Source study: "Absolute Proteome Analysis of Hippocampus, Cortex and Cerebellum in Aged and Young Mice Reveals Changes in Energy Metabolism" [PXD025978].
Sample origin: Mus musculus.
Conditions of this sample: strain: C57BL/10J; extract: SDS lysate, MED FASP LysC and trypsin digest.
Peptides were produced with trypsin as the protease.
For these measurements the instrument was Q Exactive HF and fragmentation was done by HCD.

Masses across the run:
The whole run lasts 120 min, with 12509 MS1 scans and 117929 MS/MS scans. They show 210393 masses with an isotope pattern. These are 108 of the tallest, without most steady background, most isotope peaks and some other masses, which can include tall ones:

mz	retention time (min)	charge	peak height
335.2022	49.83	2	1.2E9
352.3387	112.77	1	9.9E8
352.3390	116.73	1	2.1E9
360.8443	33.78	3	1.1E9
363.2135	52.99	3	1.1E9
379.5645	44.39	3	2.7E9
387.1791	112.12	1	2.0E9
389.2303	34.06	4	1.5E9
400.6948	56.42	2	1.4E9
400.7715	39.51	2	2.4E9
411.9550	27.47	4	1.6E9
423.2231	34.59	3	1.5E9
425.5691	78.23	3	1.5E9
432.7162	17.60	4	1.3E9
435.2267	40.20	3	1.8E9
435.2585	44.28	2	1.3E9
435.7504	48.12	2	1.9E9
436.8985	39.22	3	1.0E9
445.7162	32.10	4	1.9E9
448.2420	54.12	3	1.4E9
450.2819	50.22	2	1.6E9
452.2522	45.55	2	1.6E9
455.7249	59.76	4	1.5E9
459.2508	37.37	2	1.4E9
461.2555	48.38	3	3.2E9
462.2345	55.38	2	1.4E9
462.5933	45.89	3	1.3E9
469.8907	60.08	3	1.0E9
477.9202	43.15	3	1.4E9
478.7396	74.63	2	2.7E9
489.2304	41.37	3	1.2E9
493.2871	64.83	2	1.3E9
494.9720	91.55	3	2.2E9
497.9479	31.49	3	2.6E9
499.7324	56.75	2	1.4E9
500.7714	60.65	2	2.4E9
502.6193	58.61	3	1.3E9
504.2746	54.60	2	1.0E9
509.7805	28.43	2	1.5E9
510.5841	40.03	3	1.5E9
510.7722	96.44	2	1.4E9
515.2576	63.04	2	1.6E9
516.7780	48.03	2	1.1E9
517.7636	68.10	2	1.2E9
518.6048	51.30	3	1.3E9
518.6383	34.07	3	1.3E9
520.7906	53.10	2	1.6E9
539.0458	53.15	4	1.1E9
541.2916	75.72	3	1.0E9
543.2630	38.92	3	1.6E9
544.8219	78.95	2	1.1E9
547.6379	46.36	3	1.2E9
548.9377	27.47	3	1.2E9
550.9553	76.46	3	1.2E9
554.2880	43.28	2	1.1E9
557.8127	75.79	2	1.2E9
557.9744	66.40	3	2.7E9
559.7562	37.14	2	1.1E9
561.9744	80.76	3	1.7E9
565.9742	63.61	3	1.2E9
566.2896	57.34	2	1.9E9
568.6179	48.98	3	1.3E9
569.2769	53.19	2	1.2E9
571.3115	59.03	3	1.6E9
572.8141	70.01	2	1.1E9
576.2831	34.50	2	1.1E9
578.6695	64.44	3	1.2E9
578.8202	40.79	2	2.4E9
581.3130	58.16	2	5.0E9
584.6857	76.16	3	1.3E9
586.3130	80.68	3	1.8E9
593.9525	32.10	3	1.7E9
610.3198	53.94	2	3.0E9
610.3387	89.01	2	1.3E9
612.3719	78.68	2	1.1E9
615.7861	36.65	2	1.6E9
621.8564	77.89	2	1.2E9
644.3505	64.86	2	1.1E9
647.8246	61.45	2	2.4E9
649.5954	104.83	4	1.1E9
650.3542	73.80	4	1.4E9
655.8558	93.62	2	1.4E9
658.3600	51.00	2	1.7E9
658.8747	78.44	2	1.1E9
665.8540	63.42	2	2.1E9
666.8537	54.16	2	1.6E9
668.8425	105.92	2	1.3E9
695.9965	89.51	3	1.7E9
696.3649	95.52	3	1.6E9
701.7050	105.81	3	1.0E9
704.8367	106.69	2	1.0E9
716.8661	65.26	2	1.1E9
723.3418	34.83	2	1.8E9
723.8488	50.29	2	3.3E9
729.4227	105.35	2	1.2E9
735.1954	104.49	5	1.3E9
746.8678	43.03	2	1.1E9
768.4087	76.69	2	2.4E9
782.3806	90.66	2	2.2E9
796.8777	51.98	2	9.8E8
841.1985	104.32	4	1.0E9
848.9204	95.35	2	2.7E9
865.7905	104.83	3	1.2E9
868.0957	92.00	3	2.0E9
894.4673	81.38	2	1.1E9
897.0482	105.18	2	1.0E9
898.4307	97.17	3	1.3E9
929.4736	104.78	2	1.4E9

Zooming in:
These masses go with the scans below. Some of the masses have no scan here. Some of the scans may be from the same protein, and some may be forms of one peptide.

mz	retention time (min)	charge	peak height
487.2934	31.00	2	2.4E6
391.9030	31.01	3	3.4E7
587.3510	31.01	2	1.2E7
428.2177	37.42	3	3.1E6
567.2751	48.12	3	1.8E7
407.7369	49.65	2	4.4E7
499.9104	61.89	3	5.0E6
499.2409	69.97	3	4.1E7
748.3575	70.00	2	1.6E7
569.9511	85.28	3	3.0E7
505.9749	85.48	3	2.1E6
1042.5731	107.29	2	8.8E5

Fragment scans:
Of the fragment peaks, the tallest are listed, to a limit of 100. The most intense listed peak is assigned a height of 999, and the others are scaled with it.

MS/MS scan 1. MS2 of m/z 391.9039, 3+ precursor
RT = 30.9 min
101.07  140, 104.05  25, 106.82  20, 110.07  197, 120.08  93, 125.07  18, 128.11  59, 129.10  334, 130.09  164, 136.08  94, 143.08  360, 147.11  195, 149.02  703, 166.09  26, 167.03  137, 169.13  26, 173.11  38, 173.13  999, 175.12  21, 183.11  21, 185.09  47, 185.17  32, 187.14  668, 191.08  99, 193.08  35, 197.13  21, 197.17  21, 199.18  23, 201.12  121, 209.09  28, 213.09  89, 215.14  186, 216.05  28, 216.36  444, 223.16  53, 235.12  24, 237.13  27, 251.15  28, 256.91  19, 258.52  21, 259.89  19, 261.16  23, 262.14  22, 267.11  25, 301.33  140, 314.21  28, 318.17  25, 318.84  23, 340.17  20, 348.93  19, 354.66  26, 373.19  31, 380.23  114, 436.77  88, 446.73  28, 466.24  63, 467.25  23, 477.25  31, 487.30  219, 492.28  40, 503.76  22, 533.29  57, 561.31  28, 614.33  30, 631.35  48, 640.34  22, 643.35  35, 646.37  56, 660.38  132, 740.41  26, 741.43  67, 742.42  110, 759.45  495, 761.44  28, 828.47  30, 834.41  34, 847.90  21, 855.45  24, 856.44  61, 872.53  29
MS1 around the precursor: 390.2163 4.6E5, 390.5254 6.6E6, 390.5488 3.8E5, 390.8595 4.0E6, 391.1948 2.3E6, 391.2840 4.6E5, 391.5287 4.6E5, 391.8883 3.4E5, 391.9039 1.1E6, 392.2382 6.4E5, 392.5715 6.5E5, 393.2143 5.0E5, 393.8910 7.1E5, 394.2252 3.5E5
Proposed peptide: TVTIVVRGSNK, probability 99%
Source protein: T-complex protein 1 subunit delta (Cct4, P80315)
Ion assignments: 147.11 -> y(1)+, 261.16 -> y(2)+, 561.31 -> y(5)+, 660.38 -> y(6)+, 759.45 -> y(7)+, 380.23 -> y(7)++, 872.53 -> y(8)+, 436.77 -> y(8)++, 487.30 -> y(9)++, 201.12 -> b(2)+, 129.10 -> y(1)-H2O+, 130.09 -> y(1)-NH3+, 166.09 -> y(3)-NH3++, 643.35 -> y(6)-NH3+, 741.43 -> y(7)-H2O+, 742.42 -> y(7)-NH3+, 183.11 -> b(2)-H2O+, 173.13 -> a(2)+, 314.21 -> int VTI

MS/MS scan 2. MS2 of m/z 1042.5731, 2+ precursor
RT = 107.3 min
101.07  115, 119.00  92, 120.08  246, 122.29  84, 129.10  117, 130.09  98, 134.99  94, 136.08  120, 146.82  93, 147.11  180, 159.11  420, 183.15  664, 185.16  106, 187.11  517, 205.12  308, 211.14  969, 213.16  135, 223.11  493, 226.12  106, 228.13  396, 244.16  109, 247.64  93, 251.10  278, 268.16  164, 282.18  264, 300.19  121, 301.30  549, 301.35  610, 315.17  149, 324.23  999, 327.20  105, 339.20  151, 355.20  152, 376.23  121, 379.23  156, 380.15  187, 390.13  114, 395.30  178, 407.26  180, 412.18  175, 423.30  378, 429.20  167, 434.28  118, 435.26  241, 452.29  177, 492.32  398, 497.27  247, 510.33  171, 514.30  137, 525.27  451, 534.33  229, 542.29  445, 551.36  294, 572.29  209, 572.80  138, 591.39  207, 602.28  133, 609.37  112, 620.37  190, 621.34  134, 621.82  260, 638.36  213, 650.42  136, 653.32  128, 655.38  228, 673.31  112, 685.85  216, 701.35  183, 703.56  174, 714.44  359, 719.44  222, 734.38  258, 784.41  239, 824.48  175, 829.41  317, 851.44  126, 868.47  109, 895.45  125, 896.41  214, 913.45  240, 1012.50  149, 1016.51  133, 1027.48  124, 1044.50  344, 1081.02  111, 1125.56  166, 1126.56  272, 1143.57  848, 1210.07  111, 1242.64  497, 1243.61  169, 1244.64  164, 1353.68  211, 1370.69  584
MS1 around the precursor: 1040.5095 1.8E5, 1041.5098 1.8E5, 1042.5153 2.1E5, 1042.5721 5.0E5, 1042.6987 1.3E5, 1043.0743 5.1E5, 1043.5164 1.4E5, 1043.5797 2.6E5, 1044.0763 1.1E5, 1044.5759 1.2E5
Proposed peptide: GGISNILEEMVVQPLLVSVS, probability 99%
Source protein: T-complex protein 1 subunit delta (Cct4, P80315)
Ion assignments: 205.12 -> y(2)+, 714.44 -> y(7)+, 228.13 -> b(3)+, 315.17 -> b(4)+, 429.20 -> b(5)+, 542.29 -> b(6)+, 655.38 -> b(7)+, 784.41 -> b(8)+, 913.45 -> b(9)+, 1044.50 -> b(10)+, 1143.57 -> b(11)+, 1242.64 -> b(12)+, 1370.69 -> b(13)+, 187.11 -> y(2)-H2O+, 824.48 -> y(8)-H2O+, 412.18 -> b(5)-NH3+, 525.27 -> b(6)-NH3+, 638.36 -> b(7)-NH3+, 895.45 -> b(9)-H2O+, 1027.48 -> b(10)-NH3+, 1125.56 -> b(11)-H2O+, 1126.56 -> b(11)-NH3+, 1353.68 -> b(13)-NH3+, 1016.51 -> a(10)+, 282.18 -> int LVS-H2O, 300.19 -> int LVS, 324.23 -> int PLL, 327.20 -> int VVQ, 339.20 -> int QPL, 390.13 -> int EEM, 423.30 -> int PLLV, 452.29 -> int QPLL, 510.33 -> int PLLVS, 101.07 -> imm. Q

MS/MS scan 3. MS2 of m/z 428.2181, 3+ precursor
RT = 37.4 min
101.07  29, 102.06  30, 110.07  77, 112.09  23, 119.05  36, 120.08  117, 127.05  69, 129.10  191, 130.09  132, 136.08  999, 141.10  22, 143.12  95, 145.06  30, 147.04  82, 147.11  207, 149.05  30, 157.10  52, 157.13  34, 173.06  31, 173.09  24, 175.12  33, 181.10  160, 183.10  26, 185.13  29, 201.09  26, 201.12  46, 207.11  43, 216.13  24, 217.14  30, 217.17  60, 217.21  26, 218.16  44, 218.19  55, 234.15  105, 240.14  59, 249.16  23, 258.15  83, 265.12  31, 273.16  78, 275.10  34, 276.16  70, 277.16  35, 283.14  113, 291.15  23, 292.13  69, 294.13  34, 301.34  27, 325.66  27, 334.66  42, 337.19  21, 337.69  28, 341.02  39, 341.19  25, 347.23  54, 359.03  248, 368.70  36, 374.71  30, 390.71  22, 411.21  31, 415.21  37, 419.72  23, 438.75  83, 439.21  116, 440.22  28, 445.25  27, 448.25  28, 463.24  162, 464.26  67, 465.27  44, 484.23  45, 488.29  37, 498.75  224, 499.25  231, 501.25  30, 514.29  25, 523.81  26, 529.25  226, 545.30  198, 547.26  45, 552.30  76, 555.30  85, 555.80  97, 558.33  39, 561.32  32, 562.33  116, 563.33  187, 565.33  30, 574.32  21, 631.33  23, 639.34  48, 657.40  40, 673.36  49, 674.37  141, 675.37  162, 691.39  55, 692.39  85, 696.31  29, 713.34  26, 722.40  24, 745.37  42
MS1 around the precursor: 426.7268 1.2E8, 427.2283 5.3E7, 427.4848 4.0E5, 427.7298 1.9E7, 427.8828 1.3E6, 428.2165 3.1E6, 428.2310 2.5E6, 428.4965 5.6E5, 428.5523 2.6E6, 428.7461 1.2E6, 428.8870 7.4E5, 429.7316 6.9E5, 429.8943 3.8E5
Proposed peptide: EFRNPSIYEK, probability 99%
Source protein: SAP30-binding protein (Sap30bp, Q02614)
Ion assignments: 147.11 -> y(1)+, 276.16 -> y(2)+, 439.21 -> y(3)+, 552.30 -> y(4)+, 639.34 -> y(5)+, 368.70 -> y(6)++, 547.26 -> b(4)+, 129.10 -> y(1)-H2O+, 130.09 -> y(1)-NH3+, 258.15 -> y(2)-H2O+, 415.21 -> b(3)-H2O+, 529.25 -> b(4)-H2O+, 713.34 -> b(6)-H2O+, 102.06 -> a(1)+, 112.09 -> imm. R-NH3, 120.08 -> imm. F, 136.08 -> imm. Y

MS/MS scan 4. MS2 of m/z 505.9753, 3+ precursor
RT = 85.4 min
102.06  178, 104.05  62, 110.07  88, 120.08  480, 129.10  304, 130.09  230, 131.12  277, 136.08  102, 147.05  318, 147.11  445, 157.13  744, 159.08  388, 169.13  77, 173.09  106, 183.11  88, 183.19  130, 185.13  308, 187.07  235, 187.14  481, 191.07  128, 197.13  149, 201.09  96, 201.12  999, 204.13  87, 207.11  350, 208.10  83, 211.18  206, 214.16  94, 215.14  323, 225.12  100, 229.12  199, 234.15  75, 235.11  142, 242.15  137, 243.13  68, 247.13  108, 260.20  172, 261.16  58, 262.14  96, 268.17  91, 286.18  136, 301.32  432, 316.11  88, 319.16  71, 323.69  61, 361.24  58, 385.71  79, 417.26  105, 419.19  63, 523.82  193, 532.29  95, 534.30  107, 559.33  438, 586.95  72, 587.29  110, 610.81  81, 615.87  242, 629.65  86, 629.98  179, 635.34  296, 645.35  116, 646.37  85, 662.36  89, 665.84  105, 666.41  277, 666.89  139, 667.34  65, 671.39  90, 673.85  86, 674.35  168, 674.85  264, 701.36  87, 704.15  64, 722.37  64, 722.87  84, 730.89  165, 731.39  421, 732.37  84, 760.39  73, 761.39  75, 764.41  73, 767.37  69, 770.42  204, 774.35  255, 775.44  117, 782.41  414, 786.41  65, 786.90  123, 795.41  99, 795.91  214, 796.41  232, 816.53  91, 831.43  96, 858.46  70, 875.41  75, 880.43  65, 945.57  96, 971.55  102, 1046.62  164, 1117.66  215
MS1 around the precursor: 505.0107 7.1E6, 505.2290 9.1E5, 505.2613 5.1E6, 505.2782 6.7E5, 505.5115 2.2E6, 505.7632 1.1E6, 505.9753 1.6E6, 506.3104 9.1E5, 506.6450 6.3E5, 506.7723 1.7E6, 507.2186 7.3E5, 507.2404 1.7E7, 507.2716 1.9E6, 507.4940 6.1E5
Proposed peptide: ALTLATETVRSILK, probability 99%
Source protein: T-complex protein 1 subunit delta (Cct4, P80315)
Ion assignments: 147.11 -> y(1)+, 260.20 -> y(2)+, 187.14 -> y(3)++, 816.53 -> y(7)+, 945.57 -> y(8)+, 1046.62 -> y(9)+, 523.82 -> y(9)++, 1117.66 -> y(10)+, 559.33 -> y(10)++, 615.87 -> y(11)++, 185.13 -> b(2)+, 286.18 -> b(3)+, 129.10 -> y(1)-H2O+, 130.09 -> y(1)-NH3+, 268.17 -> b(3)-H2O+, 157.13 -> a(2)+, 102.06 -> imm. E

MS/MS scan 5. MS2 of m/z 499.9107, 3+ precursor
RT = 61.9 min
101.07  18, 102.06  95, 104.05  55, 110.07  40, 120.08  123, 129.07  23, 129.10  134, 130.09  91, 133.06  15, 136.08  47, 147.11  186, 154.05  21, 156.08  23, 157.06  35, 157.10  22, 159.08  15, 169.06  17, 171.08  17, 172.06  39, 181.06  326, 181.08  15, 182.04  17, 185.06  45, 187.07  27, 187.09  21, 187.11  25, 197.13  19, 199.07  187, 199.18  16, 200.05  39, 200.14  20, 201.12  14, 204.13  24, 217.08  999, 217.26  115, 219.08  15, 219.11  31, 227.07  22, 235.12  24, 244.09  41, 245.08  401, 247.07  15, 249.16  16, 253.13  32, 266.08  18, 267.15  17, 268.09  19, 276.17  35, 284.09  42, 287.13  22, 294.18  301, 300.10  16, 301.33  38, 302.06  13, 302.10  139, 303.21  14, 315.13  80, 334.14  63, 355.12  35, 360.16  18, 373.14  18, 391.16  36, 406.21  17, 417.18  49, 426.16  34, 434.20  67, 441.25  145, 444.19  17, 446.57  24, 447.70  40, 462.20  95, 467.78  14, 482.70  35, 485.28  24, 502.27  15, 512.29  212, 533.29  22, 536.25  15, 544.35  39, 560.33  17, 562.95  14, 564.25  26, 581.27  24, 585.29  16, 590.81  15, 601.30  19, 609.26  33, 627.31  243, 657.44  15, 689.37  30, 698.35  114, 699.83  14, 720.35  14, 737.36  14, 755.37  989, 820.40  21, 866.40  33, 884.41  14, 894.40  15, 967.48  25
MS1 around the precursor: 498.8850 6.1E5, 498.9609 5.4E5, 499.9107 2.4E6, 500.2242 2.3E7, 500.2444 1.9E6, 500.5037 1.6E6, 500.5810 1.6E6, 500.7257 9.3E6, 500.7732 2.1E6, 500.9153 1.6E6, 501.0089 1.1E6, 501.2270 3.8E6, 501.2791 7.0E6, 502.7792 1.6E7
Proposed peptide: EGMDMNYIIQRK, probability 90%
Source protein: SAP30-binding protein (Sap30bp, Q02614)
Ion assignments: 147.11 -> y(1)+, 303.21 -> y(2)+, 544.35 -> y(4)+, 657.44 -> y(5)+, 467.78 -> y(7)++, 533.29 -> y(8)++, 590.81 -> y(9)++, 187.07 -> b(2)+, 129.10 -> y(1)-H2O+, 130.09 -> y(1)-NH3+, 169.06 -> b(2)-H2O+, 300.10 -> b(3)-H2O+, 102.06 -> a(1)+, 159.08 -> a(2)+, 101.07 -> imm. Q, 104.05 -> imm. M, 136.08 -> imm. Y

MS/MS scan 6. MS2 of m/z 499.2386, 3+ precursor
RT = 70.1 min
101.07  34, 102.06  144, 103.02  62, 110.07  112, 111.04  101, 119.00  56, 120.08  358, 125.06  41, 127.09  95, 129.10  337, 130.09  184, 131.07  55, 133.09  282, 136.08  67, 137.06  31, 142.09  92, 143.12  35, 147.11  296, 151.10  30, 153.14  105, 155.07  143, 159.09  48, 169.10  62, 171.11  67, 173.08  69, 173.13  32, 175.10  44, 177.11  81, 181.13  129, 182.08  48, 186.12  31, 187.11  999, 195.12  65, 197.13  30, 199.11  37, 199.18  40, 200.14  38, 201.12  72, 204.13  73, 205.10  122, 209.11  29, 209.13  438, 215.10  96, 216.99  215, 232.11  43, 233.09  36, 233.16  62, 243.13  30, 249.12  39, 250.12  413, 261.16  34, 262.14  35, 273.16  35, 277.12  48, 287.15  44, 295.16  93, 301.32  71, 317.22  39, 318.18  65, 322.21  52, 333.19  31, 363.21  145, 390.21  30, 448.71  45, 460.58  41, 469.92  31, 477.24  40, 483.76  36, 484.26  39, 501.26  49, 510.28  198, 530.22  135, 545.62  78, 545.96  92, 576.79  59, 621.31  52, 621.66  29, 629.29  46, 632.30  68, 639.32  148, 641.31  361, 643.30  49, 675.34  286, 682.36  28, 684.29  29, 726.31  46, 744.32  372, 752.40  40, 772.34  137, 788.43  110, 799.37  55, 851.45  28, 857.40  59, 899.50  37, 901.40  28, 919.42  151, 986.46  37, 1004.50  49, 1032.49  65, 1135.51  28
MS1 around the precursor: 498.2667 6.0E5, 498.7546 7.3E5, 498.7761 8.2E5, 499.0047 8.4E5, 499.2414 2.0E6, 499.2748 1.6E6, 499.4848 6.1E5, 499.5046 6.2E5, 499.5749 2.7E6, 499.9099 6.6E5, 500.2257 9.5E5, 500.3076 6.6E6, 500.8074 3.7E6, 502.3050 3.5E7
Proposed peptide: DVEREDIEFICK, probability 90%
Source protein: T-complex protein 1 subunit delta (Cct4, P80315)
Ion assignments: 147.11 -> y(1)+, 250.12 -> y(2)+, 363.21 -> y(3)+, 510.28 -> y(4)+, 639.32 -> y(5)+, 752.40 -> y(6)+, 576.79 -> y(9)++, 641.31 -> y(10)++, 215.10 -> b(2)+, 629.29 -> b(5)+, 744.32 -> b(6)+, 857.40 -> b(7)+, 129.10 -> y(1)-H2O+, 130.09 -> y(1)-NH3+, 232.11 -> y(2)-H2O+, 233.09 -> y(2)-NH3+, 621.31 -> y(5)-H2O+, 632.30 -> y(10)-H2O++, 726.31 -> b(6)-H2O+, 187.11 -> a(2)+, 530.22 -> int ERED, 102.06 -> imm. E, 120.08 -> imm. F

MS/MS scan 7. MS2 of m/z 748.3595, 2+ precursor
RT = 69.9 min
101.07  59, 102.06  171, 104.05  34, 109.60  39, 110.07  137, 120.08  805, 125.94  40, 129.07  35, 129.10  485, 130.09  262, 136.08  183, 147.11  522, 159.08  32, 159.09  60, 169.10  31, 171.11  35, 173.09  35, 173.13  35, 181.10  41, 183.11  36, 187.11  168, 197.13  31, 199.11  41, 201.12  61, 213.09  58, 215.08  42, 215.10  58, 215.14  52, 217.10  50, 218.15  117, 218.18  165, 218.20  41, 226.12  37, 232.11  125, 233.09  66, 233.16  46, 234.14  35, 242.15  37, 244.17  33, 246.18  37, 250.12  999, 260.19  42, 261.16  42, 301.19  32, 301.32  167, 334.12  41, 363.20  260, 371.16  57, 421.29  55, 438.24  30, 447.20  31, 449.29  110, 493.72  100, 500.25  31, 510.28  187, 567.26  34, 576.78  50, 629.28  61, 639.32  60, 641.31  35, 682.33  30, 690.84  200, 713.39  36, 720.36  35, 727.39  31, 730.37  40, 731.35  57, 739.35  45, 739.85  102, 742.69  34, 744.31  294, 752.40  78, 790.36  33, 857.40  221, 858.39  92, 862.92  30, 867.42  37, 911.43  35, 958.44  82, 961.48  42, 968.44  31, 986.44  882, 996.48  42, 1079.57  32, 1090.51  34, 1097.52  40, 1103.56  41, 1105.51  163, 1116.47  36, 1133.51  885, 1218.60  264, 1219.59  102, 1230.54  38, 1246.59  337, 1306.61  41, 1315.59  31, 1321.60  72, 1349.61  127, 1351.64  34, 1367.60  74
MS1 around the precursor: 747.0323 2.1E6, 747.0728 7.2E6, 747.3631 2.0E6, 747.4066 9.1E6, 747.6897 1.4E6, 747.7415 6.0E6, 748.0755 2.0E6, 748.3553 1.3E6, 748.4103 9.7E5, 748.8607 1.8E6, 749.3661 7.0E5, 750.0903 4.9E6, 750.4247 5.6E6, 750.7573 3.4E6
Same neutral mass as scan 6, at another charge and at about the same time. The peaks in common include that scan's y(1)+, y(2)+, y(3)+, y(4)+, y(5)+, y(6)+, y(9)++ and y(10)++.
Proposed peptide: DVEREDIEFICK, probability 99%
Source protein: T-complex protein 1 subunit delta (Cct4, P80315)
Ion assignments: 147.11 -> y(1)+, 250.12 -> y(2)+, 363.20 -> y(3)+, 510.28 -> y(4)+, 639.32 -> y(5)+, 752.40 -> y(6)+, 867.42 -> y(7)+, 996.48 -> y(8)+, 576.78 -> y(9)++, 641.31 -> y(10)++, 690.84 -> y(11)++, 215.10 -> b(2)+, 500.25 -> b(4)+, 629.28 -> b(5)+, 744.31 -> b(6)+, 857.40 -> b(7)+, 986.44 -> b(8)+, 493.72 -> b(8)++, 1133.51 -> b(9)+, 567.26 -> b(9)++, 1246.59 -> b(10)+, 1349.61 -> b(11)+, 129.10 -> y(1)-H2O+, 130.09 -> y(1)-NH3+, 232.11 -> y(2)-H2O+, 233.09 -> y(2)-NH3+, 682.33 -> y(11)-NH3++, 968.44 -> b(8)-H2O+, 1116.47 -> b(9)-NH3+, 187.11 -> a(2)+, 958.44 -> a(8)+, 1105.51 -> a(9)+, 1218.60 -> a(10)+, 739.35 -> precursor-H2O++, 739.85 -> precursor-NH3++, 217.10 -> int IC, 233.16 -> int FI-CO, 261.16 -> int FI, 102.06 -> imm. E, 120.08 -> imm. F

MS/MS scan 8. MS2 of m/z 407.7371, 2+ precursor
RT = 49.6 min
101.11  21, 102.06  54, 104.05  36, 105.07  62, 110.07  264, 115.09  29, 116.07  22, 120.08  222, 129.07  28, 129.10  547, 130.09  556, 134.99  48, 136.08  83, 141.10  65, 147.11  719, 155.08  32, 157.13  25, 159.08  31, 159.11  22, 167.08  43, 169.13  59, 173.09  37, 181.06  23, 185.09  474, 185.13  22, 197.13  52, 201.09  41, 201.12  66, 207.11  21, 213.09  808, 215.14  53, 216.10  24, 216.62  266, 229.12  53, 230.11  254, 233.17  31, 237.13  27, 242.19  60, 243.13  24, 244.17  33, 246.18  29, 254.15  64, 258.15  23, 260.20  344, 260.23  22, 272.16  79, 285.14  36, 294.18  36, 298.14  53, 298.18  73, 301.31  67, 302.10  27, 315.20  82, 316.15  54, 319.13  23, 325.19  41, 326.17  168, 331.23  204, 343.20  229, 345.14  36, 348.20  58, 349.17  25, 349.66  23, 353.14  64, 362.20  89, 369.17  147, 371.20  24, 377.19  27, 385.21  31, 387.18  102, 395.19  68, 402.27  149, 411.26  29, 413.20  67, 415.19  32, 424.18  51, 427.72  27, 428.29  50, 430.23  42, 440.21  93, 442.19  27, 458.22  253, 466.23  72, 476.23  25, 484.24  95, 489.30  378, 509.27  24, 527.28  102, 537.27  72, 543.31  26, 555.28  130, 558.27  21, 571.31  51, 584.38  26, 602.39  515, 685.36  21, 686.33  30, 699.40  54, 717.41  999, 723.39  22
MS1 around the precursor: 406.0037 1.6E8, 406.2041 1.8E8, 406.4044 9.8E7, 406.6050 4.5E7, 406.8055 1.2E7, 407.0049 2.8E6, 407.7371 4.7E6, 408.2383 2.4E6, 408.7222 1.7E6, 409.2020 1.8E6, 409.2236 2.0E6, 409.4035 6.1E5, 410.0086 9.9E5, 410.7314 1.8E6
Proposed peptide: PDLSAALK, probability 90%
Ion assignments: 147.11 -> y(1)+, 260.20 -> y(2)+, 331.23 -> y(3)+, 402.27 -> y(4)+, 489.30 -> y(5)+, 602.39 -> y(6)+, 717.41 -> y(7)+, 213.09 -> b(2)+, 326.17 -> b(3)+, 413.20 -> b(4)+, 484.24 -> b(5)+, 555.28 -> b(6)+, 129.10 -> y(1)-H2O+, 130.09 -> y(1)-NH3+, 242.19 -> y(2)-H2O+, 584.38 -> y(6)-H2O+, 699.40 -> y(7)-H2O+, 395.19 -> b(4)-H2O+, 466.23 -> b(5)-H2O+, 537.27 -> b(6)-H2O+, 185.09 -> a(2)+, 298.18 -> a(3)+, 385.21 -> a(4)+, 527.28 -> a(6)+, 157.13 -> int AL-CO, 185.13 -> int AL, 201.12 -> int LS, 229.12 -> int DL, 230.11 -> int SAA, 298.14 -> int DLS-H2O, 316.15 -> int DLS, 343.20 -> int LSAA, 101.11 -> imm. K
Probable co-eluting peptide: ASLDALPK [z=2] - 159.08 -> b(2)+, 244.17 -> y(2)+, 272.16 -> b(3)+, 387.18 -> b(4)+, 428.29 -> y(4)+, 458.22 -> b(5)+, 543.31 -> y(5)+, 571.31 -> b(6)+

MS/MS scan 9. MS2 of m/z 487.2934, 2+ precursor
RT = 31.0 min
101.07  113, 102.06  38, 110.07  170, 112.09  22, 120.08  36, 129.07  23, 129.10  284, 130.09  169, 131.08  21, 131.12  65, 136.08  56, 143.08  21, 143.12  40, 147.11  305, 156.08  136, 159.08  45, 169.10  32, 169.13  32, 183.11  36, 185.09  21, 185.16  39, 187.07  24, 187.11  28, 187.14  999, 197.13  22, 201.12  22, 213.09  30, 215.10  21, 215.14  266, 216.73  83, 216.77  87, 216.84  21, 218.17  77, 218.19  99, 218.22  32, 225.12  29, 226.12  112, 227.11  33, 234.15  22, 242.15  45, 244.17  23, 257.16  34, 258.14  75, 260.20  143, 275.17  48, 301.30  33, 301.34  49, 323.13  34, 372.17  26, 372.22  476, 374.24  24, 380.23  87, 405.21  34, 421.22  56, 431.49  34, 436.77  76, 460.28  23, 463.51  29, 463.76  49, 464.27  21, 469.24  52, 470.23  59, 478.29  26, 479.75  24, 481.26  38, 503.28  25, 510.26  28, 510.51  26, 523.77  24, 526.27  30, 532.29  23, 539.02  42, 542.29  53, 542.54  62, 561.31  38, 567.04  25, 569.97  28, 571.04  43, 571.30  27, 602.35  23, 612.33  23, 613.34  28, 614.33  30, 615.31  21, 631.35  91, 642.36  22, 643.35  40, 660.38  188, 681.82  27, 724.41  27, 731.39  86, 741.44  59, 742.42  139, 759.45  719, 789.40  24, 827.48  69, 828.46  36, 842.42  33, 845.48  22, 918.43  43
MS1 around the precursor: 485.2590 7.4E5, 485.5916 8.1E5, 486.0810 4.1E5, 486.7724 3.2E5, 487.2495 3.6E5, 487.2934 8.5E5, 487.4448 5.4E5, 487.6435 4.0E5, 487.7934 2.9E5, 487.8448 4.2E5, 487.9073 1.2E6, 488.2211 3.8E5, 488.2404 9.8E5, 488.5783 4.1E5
Against scan 1, the neutral mass is about 200.12 Da lighter. The two peak together, so the shorter may have broken off the longer in the ion source. The peaks in common include that scan's y(1)+, y(5)+, y(6)+, y(7)+, y(7)++ and y(8)++.
Proposed peptide: TIVVRGSNK, probability 99%
Source protein: T-complex protein 1 subunit delta (Cct4, P80315)
Ion assignments: 147.11 -> y(1)+, 405.21 -> y(4)+, 561.31 -> y(5)+, 660.38 -> y(6)+, 759.45 -> y(7)+, 380.23 -> y(7)++, 436.77 -> y(8)++, 215.14 -> b(2)+, 827.48 -> b(8)+, 129.10 -> y(1)-H2O+, 130.09 -> y(1)-NH3+, 642.36 -> y(6)-H2O+, 643.35 -> y(6)-NH3+, 741.44 -> y(7)-H2O+, 742.42 -> y(7)-NH3+, 197.13 -> b(2)-H2O+, 187.14 -> a(2)+, 478.29 -> precursor-H2O++, 112.09 -> imm. R-NH3

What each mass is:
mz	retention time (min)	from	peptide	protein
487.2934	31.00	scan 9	TIVVRGSNK	Cct4
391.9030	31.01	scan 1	TVTIVVRGSNK	Cct4
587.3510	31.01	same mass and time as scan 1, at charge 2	TVTIVVRGSNK	Cct4
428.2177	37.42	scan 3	EFRNPSIYEK	Sap30bp
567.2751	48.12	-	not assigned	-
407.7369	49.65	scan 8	PDLSAALK	-
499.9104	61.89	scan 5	EGMDMNYIIQRK	Sap30bp
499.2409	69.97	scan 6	DVEREDIEFICK	Cct4
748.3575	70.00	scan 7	DVEREDIEFICK	Cct4
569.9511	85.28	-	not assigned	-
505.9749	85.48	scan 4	ALTLATETVRSILK	Cct4
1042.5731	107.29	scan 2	GGISNILEEMVVQPLLVSVS	Cct4

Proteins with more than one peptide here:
- Scans 1, 2, 4, 6, 7 and 9: 5 peptides of T-complex protein 1 subunit delta (Cct4, P80315). These scans cover residues 327-338, 385-395 and 498-531 of its 539 residues.
- Scans 3 and 5: 2 peptides of SAP30-binding protein (Sap30bp, Q02614). These scans cover residues 145-156 and 158-167 of its 308 residues.